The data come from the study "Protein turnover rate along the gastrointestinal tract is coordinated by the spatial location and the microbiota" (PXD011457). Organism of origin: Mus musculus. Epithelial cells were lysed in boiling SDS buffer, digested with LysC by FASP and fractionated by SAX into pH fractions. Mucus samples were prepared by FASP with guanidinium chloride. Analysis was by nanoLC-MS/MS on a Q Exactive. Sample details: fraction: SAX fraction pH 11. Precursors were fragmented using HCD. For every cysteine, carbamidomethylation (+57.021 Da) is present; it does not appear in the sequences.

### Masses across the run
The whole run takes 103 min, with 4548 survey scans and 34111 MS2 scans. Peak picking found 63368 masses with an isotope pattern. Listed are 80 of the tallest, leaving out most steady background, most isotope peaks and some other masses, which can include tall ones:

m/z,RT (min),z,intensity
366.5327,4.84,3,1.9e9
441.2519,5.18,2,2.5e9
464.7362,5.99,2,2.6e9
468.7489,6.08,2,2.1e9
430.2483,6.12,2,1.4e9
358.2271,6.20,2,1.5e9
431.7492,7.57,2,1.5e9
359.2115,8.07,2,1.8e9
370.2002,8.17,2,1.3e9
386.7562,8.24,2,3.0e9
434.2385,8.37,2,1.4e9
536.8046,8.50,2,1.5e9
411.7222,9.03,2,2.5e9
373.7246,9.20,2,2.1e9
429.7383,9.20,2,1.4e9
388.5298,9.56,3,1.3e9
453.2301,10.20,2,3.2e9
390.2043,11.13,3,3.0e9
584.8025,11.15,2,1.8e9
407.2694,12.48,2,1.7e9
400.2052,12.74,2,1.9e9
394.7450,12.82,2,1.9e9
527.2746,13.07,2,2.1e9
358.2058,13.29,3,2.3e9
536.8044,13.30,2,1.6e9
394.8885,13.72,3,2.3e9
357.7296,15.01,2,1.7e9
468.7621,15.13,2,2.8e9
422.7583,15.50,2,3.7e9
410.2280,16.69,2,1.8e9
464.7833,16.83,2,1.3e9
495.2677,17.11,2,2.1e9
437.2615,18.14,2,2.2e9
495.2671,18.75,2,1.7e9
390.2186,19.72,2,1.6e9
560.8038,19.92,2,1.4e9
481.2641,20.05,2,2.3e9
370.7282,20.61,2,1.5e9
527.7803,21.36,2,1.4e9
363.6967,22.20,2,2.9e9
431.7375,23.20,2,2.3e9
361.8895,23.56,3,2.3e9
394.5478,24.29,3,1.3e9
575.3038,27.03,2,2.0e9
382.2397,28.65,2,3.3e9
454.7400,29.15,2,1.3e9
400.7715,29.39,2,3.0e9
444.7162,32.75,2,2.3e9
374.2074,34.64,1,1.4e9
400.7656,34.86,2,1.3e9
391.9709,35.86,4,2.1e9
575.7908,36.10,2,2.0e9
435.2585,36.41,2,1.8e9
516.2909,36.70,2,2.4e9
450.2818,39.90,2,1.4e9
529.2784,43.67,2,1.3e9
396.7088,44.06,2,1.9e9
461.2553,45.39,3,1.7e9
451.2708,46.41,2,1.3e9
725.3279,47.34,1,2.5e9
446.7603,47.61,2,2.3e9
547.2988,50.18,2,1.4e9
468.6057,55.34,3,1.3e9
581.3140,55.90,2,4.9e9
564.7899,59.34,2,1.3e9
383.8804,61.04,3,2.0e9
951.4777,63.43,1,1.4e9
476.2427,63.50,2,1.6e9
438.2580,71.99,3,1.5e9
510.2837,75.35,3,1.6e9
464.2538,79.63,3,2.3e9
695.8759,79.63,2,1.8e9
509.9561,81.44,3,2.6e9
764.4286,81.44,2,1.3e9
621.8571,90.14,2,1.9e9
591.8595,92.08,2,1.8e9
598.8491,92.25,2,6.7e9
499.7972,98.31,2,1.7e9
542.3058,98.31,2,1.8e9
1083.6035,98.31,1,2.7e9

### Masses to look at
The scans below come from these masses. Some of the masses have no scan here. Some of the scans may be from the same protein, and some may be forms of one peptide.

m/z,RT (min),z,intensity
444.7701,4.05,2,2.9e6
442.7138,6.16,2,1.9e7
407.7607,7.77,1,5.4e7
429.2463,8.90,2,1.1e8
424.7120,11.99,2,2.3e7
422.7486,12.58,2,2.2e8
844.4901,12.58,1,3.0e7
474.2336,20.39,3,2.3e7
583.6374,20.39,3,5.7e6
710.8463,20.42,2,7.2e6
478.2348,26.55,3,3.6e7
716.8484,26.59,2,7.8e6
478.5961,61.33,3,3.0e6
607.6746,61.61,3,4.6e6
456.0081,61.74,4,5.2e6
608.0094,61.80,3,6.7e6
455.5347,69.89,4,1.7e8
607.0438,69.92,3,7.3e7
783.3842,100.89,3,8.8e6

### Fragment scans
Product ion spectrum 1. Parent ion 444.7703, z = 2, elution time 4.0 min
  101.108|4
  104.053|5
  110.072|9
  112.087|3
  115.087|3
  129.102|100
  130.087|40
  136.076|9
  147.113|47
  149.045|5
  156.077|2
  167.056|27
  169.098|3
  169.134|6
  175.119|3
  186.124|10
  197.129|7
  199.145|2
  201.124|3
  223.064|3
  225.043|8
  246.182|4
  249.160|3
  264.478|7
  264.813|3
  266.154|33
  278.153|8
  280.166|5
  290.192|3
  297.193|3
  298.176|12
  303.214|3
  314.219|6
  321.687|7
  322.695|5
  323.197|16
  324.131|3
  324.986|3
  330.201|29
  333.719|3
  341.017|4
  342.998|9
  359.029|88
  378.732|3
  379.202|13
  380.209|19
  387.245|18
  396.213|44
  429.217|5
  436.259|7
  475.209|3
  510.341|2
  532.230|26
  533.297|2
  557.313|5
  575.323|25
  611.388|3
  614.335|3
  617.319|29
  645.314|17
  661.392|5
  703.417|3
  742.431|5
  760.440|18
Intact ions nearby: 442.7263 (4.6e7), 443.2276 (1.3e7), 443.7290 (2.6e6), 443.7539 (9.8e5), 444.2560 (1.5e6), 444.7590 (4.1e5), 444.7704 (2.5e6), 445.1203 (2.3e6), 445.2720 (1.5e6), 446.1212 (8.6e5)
Rank 1: KGKPVTMK, secure, 99%
Protein: Cytochrome P450 3A11 (Cyp3a11, Q64459) (or a close relative)
Annotated peaks:
  147.11 y1
  278.15 y2
  379.20 y3
  575.32 y5
  703.42 y6
  760.44 y7
  186.12 b2
  314.22 b3
  510.34 b5
  611.39 b6
  742.43 b7
  129.10 y1-H2O
  130.09 y1-NH3
  557.31 y5-H2O
  169.10 b2-NH3
  297.19 b3-NH3
  101.11 a1
  436.26 parent-NH3++
  280.17 int PVT-H2O
  298.18 int PVT
  429.22 int PVTM
  104.05 imm M

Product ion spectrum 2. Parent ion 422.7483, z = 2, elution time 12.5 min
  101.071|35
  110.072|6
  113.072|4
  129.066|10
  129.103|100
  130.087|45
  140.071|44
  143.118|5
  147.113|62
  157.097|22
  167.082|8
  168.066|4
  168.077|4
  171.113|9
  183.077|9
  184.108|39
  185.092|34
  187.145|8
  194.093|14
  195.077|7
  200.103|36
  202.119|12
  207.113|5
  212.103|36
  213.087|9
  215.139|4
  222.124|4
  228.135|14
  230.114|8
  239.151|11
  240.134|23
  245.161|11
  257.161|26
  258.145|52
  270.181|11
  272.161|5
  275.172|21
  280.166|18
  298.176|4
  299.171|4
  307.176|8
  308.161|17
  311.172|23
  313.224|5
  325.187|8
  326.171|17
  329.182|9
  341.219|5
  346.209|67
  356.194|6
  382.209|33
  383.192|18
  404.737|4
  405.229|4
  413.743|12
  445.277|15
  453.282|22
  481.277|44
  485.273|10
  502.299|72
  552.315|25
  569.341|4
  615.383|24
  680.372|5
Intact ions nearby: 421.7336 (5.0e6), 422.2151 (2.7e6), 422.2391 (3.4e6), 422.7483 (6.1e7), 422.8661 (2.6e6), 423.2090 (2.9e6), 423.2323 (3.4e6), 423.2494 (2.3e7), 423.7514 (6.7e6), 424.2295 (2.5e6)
Rank 1: QTLGVAQK, secure, 99%
Protein: Mitochondrial adenyl nucleotide antiporter SLC25A24 (Slc25a24, Q8BMD8)
Annotated peaks:
  147.11 y1
  275.17 y2
  346.21 y3
  445.28 y4
  502.30 y5
  615.38 y6
  230.11 b2
  129.10 y1-H2O
  130.09 y1-NH3
  257.16 y2-H2O
  258.15 y2-NH3
  329.18 y3-NH3
  485.27 y5-NH3
  212.10 b2-H2O
  213.09 b2-NH3
  325.19 b3-H2O
  326.17 b3-NH3
  382.21 b4-H2O
  383.19 b4-NH3
  481.28 b5-H2O
  552.32 b6-H2O
  680.37 b7-H2O
  101.07 a1
  202.12 a2
  413.74 parent-H2O++
  143.12 int LG-CO
  157.10 int GV
  171.11 int LG
  187.15 int TL-CO
  200.10 int AQ
  215.14 int TL
  228.14 int GVA
  270.18 int LGV
  272.16 int TLG
  299.17 int VAQ
  341.22 int LGVA
  356.19 int GVAQ

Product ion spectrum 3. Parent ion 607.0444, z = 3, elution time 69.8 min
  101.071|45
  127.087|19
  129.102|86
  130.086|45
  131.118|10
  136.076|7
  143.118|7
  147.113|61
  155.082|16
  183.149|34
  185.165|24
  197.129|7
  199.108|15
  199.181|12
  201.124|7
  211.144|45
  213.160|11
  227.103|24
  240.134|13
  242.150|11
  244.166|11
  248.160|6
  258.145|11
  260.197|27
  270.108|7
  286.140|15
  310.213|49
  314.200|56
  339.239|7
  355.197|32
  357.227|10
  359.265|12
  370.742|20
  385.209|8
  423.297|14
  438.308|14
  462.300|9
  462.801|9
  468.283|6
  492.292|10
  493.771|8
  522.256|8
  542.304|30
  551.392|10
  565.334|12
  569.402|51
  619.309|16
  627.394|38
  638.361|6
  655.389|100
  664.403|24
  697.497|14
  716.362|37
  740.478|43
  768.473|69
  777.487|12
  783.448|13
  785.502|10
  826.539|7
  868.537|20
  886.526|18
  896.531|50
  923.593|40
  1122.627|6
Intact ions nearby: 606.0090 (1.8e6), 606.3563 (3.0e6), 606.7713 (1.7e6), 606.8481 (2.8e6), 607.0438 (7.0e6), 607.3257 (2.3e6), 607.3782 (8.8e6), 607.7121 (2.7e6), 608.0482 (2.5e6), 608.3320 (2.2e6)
Rank 1: LSRQGLLQPEKPIVLK, uncertain, 50%; or LSRQGILQPEKPIVLK, uncertain, 50%
Leucine and isoleucine cannot be told apart here.
Protein: Cytochrome P450 3A11 (Cyp3a11, Q64459) (or a close relative)
Annotated peaks (top candidate):
  147.11 y1
  260.20 y2
  359.27 y3
  569.40 y5
  697.50 y6
  826.54 y7
  923.59 y8
  462.30 y8++
  201.12 b2
  357.23 b3
  542.30 b5
  655.39 b6
  768.47 b7
  896.53 b8
  1122.63 b10
  129.10 y1-H2O
  130.09 y1-NH3
  638.36 b6-NH3
  627.39 a6
  740.48 a7
  868.54 a8
  310.21 int PIV
  339.24 int KPI
  355.20 int PEK
  423.30 int PIVL
  438.31 int KPIV
  468.28 int EKPI
  565.33 int PEKPI
  664.40 int PEKPIV
  101.07 imm Q
  462.80 y8++ 13C

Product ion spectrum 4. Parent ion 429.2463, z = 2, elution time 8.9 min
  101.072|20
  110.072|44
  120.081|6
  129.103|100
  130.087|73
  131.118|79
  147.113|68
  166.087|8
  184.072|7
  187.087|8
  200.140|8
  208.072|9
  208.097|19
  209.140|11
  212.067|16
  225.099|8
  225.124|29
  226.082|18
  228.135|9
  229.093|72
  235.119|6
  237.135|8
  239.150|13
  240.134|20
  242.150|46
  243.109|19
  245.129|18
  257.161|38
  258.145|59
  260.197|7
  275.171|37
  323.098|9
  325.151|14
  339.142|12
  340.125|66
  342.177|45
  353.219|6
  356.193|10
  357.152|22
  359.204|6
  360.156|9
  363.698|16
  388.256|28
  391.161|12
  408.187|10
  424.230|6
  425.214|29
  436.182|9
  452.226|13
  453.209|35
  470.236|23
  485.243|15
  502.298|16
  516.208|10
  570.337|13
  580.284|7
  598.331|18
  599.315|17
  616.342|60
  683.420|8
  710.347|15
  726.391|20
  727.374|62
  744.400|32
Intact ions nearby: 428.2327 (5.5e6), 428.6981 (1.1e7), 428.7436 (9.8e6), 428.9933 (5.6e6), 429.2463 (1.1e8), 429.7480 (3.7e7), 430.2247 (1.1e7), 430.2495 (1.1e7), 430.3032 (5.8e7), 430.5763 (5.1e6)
Rank 1: IQNNLQK, secure, 99%
Protein: GRAM domain-containing protein 2B (Gramd2b, Q6PEM6)
Annotated peaks:
  147.11 y1
  275.17 y2
  388.26 y3
  502.30 y4
  616.34 y5
  744.40 y6
  242.15 b2
  356.19 b3
  470.24 b4
  129.10 y1-H2O
  130.09 y1-NH3
  257.16 y2-H2O
  258.15 y2-NH3
  599.32 y5-NH3
  727.37 y6-NH3
  225.12 b2-NH3
  452.23 b4-H2O
  453.21 b4-NH3
  342.18 int NNL
  357.15 int QNN
  101.07 imm Q

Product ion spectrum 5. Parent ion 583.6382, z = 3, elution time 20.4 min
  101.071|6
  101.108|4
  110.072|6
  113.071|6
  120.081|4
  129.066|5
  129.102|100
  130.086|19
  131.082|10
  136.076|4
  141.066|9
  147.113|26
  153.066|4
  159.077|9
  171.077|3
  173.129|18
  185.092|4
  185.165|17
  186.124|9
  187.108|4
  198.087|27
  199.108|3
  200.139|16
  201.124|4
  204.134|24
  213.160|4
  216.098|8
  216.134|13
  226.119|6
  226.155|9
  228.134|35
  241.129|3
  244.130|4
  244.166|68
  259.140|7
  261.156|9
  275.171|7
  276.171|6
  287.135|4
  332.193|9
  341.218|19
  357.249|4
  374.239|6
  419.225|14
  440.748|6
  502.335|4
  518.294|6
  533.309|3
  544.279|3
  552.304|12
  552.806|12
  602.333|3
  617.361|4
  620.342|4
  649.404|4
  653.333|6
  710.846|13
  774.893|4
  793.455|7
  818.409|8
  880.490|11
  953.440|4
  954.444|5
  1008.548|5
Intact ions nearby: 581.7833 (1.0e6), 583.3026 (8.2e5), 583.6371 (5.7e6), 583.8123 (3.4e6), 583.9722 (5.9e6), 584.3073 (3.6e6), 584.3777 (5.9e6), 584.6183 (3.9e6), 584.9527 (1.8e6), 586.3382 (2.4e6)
Rank 1: ISKDSDCRAVVVSGAGK, secure, 99%
Protein: Delta(3,5)-Delta(2,4)-dienoyl-CoA isomerase, mitochondrial (Ech1, O35459)
Annotated peaks:
  147.11 y1
  204.13 y2
  275.17 y3
  332.19 y4
  419.23 y5
  518.29 y6
  617.36 y7
  552.30 y11++
  653.33 y13++
  710.85 y14++
  774.89 y15++
  818.41 y16++
  201.12 b2
  129.10 y1-H2O
  130.09 y1-NH3
  186.12 y2-H2O
  187.11 y2-NH3
  173.13 a2
  198.09 int SGA-H2O
  216.10 int SGA
  226.12 int VSG-H2O
  244.13 int VSG
  101.11 imm K
  552.81 y11++ 13C

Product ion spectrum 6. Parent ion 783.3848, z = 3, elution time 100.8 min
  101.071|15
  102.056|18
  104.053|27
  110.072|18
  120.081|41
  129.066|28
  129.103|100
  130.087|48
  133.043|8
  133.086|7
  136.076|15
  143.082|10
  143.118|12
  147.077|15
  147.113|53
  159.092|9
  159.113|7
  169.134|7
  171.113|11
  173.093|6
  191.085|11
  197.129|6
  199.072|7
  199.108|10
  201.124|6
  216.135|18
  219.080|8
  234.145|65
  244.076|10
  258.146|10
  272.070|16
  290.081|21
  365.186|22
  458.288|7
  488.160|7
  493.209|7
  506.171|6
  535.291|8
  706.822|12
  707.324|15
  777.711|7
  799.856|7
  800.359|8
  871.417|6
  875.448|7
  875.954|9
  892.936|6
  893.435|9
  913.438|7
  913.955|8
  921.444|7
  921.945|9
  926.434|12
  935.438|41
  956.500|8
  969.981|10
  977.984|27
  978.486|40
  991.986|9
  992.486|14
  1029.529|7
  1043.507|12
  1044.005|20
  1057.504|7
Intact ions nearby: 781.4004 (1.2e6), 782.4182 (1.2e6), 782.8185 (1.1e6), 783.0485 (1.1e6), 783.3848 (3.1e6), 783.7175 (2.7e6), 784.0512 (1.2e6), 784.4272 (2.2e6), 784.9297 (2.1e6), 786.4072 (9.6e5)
Rank 1: ECFSVFTNRRDFGPVGIMSK via the M+1 peak, probable, 90%
Protein: Cytochrome P450 3A11 (Cyp3a11, Q64459)
Annotated peaks:
  147.11 y1
  234.15 y2
  365.19 y3
  535.29 y5
  1029.53 y18++
  290.08 b2
  706.82 b11++
  935.44 b16++
  991.99 b17++
  1057.50 b18++
  129.10 y1-H2O
  130.09 y1-NH3
  216.14 y2-H2O
  272.07 b2-H2O
  506.17 b4-H2O
  799.86 b13-H2O++
  800.36 b13-NH3++
  926.43 b16-H2O++
  102.06 a1
  143.12 int GI-CO
  169.13 int PV-CO
  171.11 int GI
  191.09 int MS-CO
  197.13 int PV
  219.08 int MS
  104.05 imm M
  120.08 imm F
  133.04 imm C(cam)
  707.32 b11++ 13C
  992.49 b17++ 13C

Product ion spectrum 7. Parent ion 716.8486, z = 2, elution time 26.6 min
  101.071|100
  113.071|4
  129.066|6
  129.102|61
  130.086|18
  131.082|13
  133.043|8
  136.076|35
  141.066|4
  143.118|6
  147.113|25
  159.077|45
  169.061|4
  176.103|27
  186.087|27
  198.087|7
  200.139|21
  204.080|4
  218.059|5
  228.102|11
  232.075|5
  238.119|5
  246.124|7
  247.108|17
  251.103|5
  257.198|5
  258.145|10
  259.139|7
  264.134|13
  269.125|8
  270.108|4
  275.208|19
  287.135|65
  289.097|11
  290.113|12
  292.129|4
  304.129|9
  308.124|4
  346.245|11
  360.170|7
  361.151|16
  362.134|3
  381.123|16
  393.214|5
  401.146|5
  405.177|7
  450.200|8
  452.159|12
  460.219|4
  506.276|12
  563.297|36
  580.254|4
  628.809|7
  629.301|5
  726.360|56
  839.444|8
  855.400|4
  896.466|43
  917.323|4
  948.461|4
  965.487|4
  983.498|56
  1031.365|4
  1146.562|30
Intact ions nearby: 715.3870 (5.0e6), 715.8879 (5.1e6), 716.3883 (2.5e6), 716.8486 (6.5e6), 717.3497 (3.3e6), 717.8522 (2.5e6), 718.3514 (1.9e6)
Rank 1: TGQYSGIYGCAKK, secure, 99%
Protein: Mitochondrial adenyl nucleotide antiporter SLC25A24 (Slc25a24, Q8BMD8)
Annotated peaks:
  147.11 y1
  275.21 y2
  346.25 y3
  506.28 y4
  563.30 y5
  726.36 y6
  839.44 y7
  896.47 y8
  983.50 y9
  1146.56 y10
  159.08 b2
  287.14 b3
  450.20 b4
  129.10 y1-H2O
  130.09 y1-NH3
  257.20 y2-H2O
  965.49 y9-H2O
  628.81 y11-H2O++
  629.30 y11-NH3++
  141.07 b2-H2O
  269.13 b3-H2O
  270.11 b3-NH3
  131.08 a2
  259.14 a3
  186.09 int GQ
  200.14 int AK
  204.08 int CA-CO
  218.06 int GC
  232.08 int CA
  251.10 int YS
  258.15 int SGI
  264.13 int QY-CO
  289.10 int GCA
  290.11 int YSG-H2O
  292.13 int QY
  308.12 int YSG
  360.17 int CAK
  381.12 int YGC
  452.16 int YGCA
  101.07 imm Q
  133.04 imm C(cam)
  136.08 imm Y

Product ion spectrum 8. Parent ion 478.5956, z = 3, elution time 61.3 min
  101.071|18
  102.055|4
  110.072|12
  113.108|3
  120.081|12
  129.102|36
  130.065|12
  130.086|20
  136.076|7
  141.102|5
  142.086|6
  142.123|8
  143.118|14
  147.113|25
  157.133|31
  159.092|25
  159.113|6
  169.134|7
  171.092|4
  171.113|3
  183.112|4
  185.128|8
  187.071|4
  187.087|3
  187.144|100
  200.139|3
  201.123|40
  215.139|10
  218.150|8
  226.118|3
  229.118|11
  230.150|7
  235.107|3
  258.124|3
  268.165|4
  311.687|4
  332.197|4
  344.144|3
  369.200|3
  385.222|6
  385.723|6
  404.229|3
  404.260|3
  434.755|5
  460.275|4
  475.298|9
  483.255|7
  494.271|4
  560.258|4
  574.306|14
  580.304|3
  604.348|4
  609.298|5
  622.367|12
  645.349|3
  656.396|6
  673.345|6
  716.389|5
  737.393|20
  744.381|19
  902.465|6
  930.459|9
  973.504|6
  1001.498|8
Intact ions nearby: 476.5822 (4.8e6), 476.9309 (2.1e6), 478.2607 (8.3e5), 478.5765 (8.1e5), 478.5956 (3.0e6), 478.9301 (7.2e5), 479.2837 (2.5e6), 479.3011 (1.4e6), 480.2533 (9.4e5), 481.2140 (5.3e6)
Rank 1: TATLNGRTTGALEK via the M+1 peak, outside chance, 30%; or something unlisted, favoured, 70%
Protein: Pyrin (Mefv, Q32MT0), if the peptide is right
Annotated peaks:
  147.11 y1
  460.28 y4
  973.50 b10
  129.10 y1-H2O
  130.09 y1-NH3
  483.26 b5-H2O
  102.06 imm E

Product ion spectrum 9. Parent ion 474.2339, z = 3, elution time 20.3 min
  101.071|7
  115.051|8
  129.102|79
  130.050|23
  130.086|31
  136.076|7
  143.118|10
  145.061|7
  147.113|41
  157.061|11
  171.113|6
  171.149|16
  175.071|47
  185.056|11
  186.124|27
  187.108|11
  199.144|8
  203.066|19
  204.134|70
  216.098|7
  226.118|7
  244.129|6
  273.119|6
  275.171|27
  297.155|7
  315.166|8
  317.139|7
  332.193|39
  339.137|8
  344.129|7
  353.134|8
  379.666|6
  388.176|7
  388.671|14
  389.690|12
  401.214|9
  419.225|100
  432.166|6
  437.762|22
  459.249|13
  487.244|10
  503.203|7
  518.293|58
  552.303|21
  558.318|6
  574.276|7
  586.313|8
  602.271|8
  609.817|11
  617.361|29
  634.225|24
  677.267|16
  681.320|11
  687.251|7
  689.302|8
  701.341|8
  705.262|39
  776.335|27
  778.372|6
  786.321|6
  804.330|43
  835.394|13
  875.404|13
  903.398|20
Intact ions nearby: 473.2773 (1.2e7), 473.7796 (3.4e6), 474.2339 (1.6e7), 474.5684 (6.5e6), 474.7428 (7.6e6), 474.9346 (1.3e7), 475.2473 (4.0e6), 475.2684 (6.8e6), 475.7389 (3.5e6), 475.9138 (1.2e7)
Against scan 5, this peptide measures about 328.21 Da lighter. Recurring here: scan 5's y1, y2, y3, y4, y5, y6, y7 and y11++.
Rank 1: DSDCRAVVVSGAGK, secure, 99%
Protein: Delta(3,5)-Delta(2,4)-dienoyl-CoA isomerase, mitochondrial (Ech1, O35459)
Annotated peaks:
  147.11 y1
  204.13 y2
  275.17 y3
  332.19 y4
  419.23 y5
  518.29 y6
  617.36 y7
  552.30 y11++
  609.82 y12++
  203.07 b2
  634.23 b5
  705.26 b6
  353.13 b6++
  804.33 b7
  903.40 b8
  129.10 y1-H2O
  130.09 y1-NH3
  186.12 y2-H2O
  187.11 y2-NH3
  315.17 y4-NH3
  401.21 y5-H2O
  185.06 b2-H2O
  687.25 b6-H2O
  344.13 b6-H2O++
  786.32 b7-H2O
  175.07 a2
  677.27 a6
  776.34 a7
  875.40 a8
  143.12 int AV-CO
  145.06 int SG
  171.11 int AV
  171.15 int VV-CO
  199.14 int VV
  216.10 int SGA
  226.12 int VSG-H2O
  244.13 int VSG
  273.12 int SGAG
  317.14 int CR
  388.18 int CRA
  432.17 int DCR
  487.24 int CRAV
  503.20 int DCRA

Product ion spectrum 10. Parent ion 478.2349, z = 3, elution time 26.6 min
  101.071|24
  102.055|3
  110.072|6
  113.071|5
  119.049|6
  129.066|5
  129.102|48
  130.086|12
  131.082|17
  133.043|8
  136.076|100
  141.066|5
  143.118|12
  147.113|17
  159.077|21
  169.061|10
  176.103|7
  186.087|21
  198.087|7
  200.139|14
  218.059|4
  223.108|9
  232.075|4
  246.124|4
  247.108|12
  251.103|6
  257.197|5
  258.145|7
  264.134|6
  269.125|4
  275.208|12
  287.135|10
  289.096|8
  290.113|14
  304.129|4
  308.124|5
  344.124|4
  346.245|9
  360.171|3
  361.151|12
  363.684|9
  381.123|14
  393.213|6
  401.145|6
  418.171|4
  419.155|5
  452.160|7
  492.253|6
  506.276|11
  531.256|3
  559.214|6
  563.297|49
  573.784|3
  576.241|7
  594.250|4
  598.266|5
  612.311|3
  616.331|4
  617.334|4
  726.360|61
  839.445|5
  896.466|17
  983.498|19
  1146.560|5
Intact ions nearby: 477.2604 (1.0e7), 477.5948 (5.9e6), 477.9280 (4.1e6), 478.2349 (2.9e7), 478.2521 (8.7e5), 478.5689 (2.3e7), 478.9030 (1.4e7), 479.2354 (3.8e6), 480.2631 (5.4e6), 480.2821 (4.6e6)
Same neutral mass as scan 7, in a different charge state and at about the same time. Shared peaks include that scan's y3, y4, y5, y6, y7, y8, y9 and y10.
Rank 1: TGQYSGIYGCAKK, secure, 99%
Protein: Mitochondrial adenyl nucleotide antiporter SLC25A24 (Slc25a24, Q8BMD8)
Annotated peaks:
  147.11 y1
  275.21 y2
  346.25 y3
  506.28 y4
  563.30 y5
  726.36 y6
  363.68 y6++
  839.45 y7
  896.47 y8
  983.50 y9
  492.25 y9++
  1146.56 y10
  573.78 y10++
  159.08 b2
  287.14 b3
  594.25 b6
  129.10 y1-H2O
  130.09 y1-NH3
  257.20 y2-H2O
  141.07 b2-H2O
  269.13 b3-H2O
  576.24 b6-H2O
  131.08 a2
  186.09 int GQ
  200.14 int AK
  218.06 int GC
  223.11 int YS-CO
  232.08 int CA
  251.10 int YS
  258.15 int SGI
  289.10 int GCA
  290.11 int YSG-H2O
  308.12 int YSG
  360.17 int CAK
  381.12 int YGC
  452.16 int YGCA
  101.07 imm Q
  133.04 imm C(cam)
  136.08 imm Y

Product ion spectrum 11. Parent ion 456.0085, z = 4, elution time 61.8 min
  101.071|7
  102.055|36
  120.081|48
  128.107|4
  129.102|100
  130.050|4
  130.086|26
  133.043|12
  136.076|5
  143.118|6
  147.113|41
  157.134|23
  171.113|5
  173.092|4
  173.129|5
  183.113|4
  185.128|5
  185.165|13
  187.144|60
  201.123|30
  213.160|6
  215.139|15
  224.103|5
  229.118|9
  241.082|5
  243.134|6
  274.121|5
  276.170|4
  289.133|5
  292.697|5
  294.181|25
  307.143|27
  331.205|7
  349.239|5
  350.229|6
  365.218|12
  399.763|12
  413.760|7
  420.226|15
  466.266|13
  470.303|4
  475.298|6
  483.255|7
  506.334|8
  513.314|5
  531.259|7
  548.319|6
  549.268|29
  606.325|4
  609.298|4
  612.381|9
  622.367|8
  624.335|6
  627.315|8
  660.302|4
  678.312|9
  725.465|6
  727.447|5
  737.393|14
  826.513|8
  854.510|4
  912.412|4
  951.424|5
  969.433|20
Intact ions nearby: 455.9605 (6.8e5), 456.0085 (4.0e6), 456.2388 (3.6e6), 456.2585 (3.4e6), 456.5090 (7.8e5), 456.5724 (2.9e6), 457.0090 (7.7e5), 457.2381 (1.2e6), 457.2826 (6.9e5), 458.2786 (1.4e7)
Rank 1: TIKREVVLEEGTTAFK, secure, 99%
Protein: Platelet glycoprotein 4 (Cd36, Q08857)
Annotated peaks:
  147.11 y1
  294.18 y2
  365.22 y3
  183.11 y3++
  466.27 y4
  624.34 y6
  215.14 b2
  727.45 b6
  826.51 b7
  413.76 b7++
  470.30 b8++
  129.10 y1-H2O
  130.09 y1-NH3
  276.17 y2-H2O
  606.33 y6-H2O
  187.14 a2
  513.31 int KREV
  102.06 imm E
  120.08 imm F
Another precursor seems to contribute: IGVKGSFEELCK (3+), giving b2 171.11, y2 307.14, y3 420.23, y4 549.27, y5 678.31, y7 912.41, y8 969.43

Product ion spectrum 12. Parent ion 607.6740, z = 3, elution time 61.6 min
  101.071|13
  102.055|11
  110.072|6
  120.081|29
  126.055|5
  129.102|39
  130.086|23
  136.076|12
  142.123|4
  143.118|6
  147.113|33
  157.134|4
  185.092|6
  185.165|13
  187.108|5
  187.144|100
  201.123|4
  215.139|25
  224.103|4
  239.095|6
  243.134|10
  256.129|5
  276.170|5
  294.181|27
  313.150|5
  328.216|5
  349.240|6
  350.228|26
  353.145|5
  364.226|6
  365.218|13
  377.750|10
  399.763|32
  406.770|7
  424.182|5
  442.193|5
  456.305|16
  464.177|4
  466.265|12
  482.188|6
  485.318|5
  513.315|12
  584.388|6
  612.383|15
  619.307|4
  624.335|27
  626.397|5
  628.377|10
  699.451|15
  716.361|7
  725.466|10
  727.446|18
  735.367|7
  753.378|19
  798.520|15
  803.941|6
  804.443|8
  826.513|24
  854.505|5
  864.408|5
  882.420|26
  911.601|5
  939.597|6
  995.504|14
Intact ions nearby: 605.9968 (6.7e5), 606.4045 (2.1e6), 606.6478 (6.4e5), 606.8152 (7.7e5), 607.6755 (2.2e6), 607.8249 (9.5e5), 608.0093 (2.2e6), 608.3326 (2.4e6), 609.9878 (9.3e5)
The same neutral mass as scan 11, in a different charge state and at about the same time. The peaks in common include that scan's b2, b6, b7, y1, y2, y3, y4 and y6.
Rank 1: TIKREVVLEEGTTAFK, secure, 99%
Protein: Platelet glycoprotein 4 (Cd36, Q08857)
Annotated peaks:
  147.11 y1
  294.18 y2
  365.22 y3
  466.27 y4
  624.34 y6
  753.38 y7
  882.42 y8
  995.50 y9
  803.94 y14++
  215.14 b2
  628.38 b5
  727.45 b6
  364.23 b6++
  826.51 b7
  939.60 b8
  129.10 y1-H2O
  130.09 y1-NH3
  276.17 y2-H2O
  735.37 y7-H2O
  864.41 y8-H2O
  187.14 a2
  699.45 a6
  798.52 a7
  911.60 a8
  243.13 int LE
  513.32 int KREV
  102.06 imm E
  120.08 imm F
  804.44 y14++ 13C

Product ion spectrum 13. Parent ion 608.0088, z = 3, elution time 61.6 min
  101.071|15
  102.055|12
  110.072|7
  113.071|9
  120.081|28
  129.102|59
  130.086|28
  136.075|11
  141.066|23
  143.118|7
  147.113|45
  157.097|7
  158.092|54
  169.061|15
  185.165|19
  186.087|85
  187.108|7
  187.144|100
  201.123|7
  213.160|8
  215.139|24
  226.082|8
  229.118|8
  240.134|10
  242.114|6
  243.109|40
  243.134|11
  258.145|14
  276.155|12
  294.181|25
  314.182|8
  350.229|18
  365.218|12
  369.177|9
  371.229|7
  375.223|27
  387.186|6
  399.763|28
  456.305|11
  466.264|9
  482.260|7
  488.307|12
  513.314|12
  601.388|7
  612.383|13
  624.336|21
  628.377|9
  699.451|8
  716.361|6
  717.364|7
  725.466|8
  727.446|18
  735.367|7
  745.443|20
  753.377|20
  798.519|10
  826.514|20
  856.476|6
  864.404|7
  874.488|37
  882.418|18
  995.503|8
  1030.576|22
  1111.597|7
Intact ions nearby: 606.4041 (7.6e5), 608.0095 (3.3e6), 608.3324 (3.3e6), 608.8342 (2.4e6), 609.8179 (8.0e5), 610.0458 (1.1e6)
Rank 1: TIKREVVLEEGTTAFK via the M+1 peak, secure, 99%
Protein: Platelet glycoprotein 4 (Cd36, Q08857)
Annotated peaks:
  147.11 y1
  294.18 y2
  365.22 y3
  466.26 y4
  624.34 y6
  753.38 y7
  882.42 y8
  995.50 y9
  215.14 b2
  628.38 b5
  727.45 b6
  826.51 b7
  129.10 y1-H2O
  130.09 y1-NH3
  735.37 y7-H2O
  864.40 y8-H2O
  187.14 a2
  699.45 a6
  798.52 a7
  513.31 int KREV
  102.06 imm E
  120.08 imm F

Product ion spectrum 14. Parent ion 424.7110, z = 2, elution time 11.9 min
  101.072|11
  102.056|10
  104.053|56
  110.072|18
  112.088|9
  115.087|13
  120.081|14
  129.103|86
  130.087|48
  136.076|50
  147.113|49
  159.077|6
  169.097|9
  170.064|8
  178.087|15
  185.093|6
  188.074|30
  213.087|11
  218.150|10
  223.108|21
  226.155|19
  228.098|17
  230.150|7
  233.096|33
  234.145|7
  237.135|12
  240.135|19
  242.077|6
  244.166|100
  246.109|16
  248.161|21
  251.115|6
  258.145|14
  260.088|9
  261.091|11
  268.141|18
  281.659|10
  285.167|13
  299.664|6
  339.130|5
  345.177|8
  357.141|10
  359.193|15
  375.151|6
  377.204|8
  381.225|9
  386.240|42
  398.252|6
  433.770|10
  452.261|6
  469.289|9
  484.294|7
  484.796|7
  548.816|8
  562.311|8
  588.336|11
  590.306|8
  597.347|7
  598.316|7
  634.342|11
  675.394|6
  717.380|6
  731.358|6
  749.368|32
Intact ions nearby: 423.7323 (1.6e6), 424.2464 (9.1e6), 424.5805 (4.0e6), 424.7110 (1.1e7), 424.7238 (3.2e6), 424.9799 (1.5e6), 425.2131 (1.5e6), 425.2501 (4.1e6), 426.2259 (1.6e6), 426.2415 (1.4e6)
Rank 1: unassigned

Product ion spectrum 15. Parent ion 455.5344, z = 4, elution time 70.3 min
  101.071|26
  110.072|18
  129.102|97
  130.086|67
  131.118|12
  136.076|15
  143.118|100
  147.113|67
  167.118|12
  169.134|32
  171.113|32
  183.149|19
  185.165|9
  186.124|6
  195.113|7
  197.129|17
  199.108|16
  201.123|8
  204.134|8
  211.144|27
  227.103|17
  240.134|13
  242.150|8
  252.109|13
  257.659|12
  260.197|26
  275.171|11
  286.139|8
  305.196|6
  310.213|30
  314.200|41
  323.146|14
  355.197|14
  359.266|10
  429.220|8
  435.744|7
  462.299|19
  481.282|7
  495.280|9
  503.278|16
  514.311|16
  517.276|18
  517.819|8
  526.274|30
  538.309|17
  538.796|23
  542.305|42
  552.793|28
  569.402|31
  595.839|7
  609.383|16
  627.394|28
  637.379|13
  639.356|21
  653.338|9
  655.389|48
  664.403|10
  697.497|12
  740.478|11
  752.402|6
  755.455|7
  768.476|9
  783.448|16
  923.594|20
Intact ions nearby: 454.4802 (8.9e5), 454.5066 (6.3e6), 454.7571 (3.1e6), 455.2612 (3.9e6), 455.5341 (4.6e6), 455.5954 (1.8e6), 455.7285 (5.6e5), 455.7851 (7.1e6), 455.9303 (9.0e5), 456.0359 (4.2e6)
Rank 1: LSRQGLLQPEKPIVLK, uncertain, 50%; or LSRQGILQPEKPIVLK, uncertain, 50%
Leucine and isoleucine cannot be told apart here.
Protein: Cytochrome P450 3A11 (Cyp3a11, Q64459) (or a close relative)
Annotated peaks (top candidate):
  147.11 y1
  260.20 y2
  359.27 y3
  569.40 y5
  697.50 y6
  923.59 y8
  462.30 y8++
  201.12 b2
  542.31 b5
  655.39 b6
  768.48 b7
  129.10 y1-H2O
  130.09 y1-NH3
  517.82 y9-NH3++
  637.38 b6-H2O
  514.31 a5
  627.39 a6
  740.48 a7
  310.21 int PIV
  355.20 int PEK
  429.22 int SRQG
  664.40 int PEKPIV
  101.07 imm Q

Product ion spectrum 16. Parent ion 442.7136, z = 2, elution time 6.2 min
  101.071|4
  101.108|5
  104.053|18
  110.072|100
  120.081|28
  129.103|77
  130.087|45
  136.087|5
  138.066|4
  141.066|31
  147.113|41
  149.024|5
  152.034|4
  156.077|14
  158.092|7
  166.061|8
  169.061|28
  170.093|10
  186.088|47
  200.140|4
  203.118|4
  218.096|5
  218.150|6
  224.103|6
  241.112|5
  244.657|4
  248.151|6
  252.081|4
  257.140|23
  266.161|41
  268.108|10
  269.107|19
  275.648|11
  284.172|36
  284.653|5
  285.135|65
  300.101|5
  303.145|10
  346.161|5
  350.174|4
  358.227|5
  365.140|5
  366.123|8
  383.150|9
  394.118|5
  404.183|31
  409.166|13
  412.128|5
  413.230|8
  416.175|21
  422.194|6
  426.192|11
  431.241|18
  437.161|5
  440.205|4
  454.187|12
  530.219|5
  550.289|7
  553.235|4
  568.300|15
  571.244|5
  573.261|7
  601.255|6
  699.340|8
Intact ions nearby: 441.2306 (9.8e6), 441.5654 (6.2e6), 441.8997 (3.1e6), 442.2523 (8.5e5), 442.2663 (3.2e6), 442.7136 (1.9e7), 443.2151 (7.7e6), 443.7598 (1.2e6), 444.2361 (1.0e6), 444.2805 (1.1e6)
Rank 1: ANMHFHK, secure, 99%
Protein: GRAM domain-containing protein 2B (Gramd2b, Q6PEM6)
Annotated peaks:
  147.11 y1
  284.17 y2
  431.24 y3
  568.30 y4
  284.65 y4++
  699.34 y5
  350.17 y5++
  186.09 b2
  454.19 b4
  601.26 b5
  129.10 y1-H2O
  130.09 y1-NH3
  266.16 y2-H2O
  413.23 y3-H2O
  550.29 y4-H2O
  169.06 b2-NH3
  300.10 b3-NH3
  437.16 b4-NH3
  158.09 a2
  426.19 a4
  573.26 a5
  241.11 int MH-CO
  257.14 int HF-CO
  269.11 int MH
  285.14 int HF
  383.15 int NMH
  416.18 int MHF
  422.19 int HFH
  530.22 int NMHF
  553.24 int MHFH
  101.11 imm K
  104.05 imm M
  110.07 imm H
  120.08 imm F

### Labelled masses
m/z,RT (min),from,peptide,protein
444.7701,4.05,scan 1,KGKPVTMK,Cyp3a11 (or a close relative)
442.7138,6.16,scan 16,ANMHFHK,Gramd2b
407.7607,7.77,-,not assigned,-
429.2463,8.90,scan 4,IQNNLQK,Gramd2b
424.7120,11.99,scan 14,not assigned,-
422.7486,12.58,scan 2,QTLGVAQK,Slc25a24
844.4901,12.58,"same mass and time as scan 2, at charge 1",QTLGVAQK,Slc25a24
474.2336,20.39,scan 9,DSDCRAVVVSGAGK,Ech1
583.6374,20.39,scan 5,ISKDSDCRAVVVSGAGK,Ech1
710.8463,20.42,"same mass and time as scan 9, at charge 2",DSDCRAVVVSGAGK,Ech1
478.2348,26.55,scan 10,TGQYSGIYGCAKK,Slc25a24
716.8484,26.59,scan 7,TGQYSGIYGCAKK,Slc25a24
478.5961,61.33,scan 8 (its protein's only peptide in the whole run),TATLNGRTTGALEK via the M+1 peak (only a guess),"Mefv, if the peptide is right (rests on one peptide)"
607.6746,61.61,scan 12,TIKREVVLEEGTTAFK,Cd36
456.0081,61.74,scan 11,TIKREVVLEEGTTAFK,Cd36
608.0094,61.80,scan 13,TIKREVVLEEGTTAFK via the M+1 peak,Cd36
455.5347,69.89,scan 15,LSRQGLLQPEKPIVLK (I or L uncertain),Cyp3a11 (or a close relative)
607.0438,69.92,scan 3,LSRQGLLQPEKPIVLK (I or L uncertain),Cyp3a11 (or a close relative)
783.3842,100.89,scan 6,ECFSVFTNRRDFGPVGIMSK via the M+1 peak,Cyp3a11

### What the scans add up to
- Scans 1, 3, 6 and 15: 3 peptides of Cytochrome P450 3A11 (Cyp3a11, Q64459). These scans cover residues 97-116, 166-173 and 478-493 of its 504 residues. 2 of the peptides could also come from a close relative.
- Scans 2, 7 and 10: 2 peptides of Mitochondrial adenyl nucleotide antiporter SLC25A24 (Slc25a24, Q8BMD8). These scans cover residues 319-331 and 468-475 of its 475 residues.
- Scans 4 and 16: 2 peptides of GRAM domain-containing protein 2B (Gramd2b, Q6PEM6). These scans cover residues 121-127 and 433-439 of its 445 residues.
- Scans 5 and 9: 2 peptides of Delta(3,5)-Delta(2,4)-dienoyl-CoA isomerase, mitochondrial (Ech1, O35459). These scans cover residues 95-111 of its 327 residues.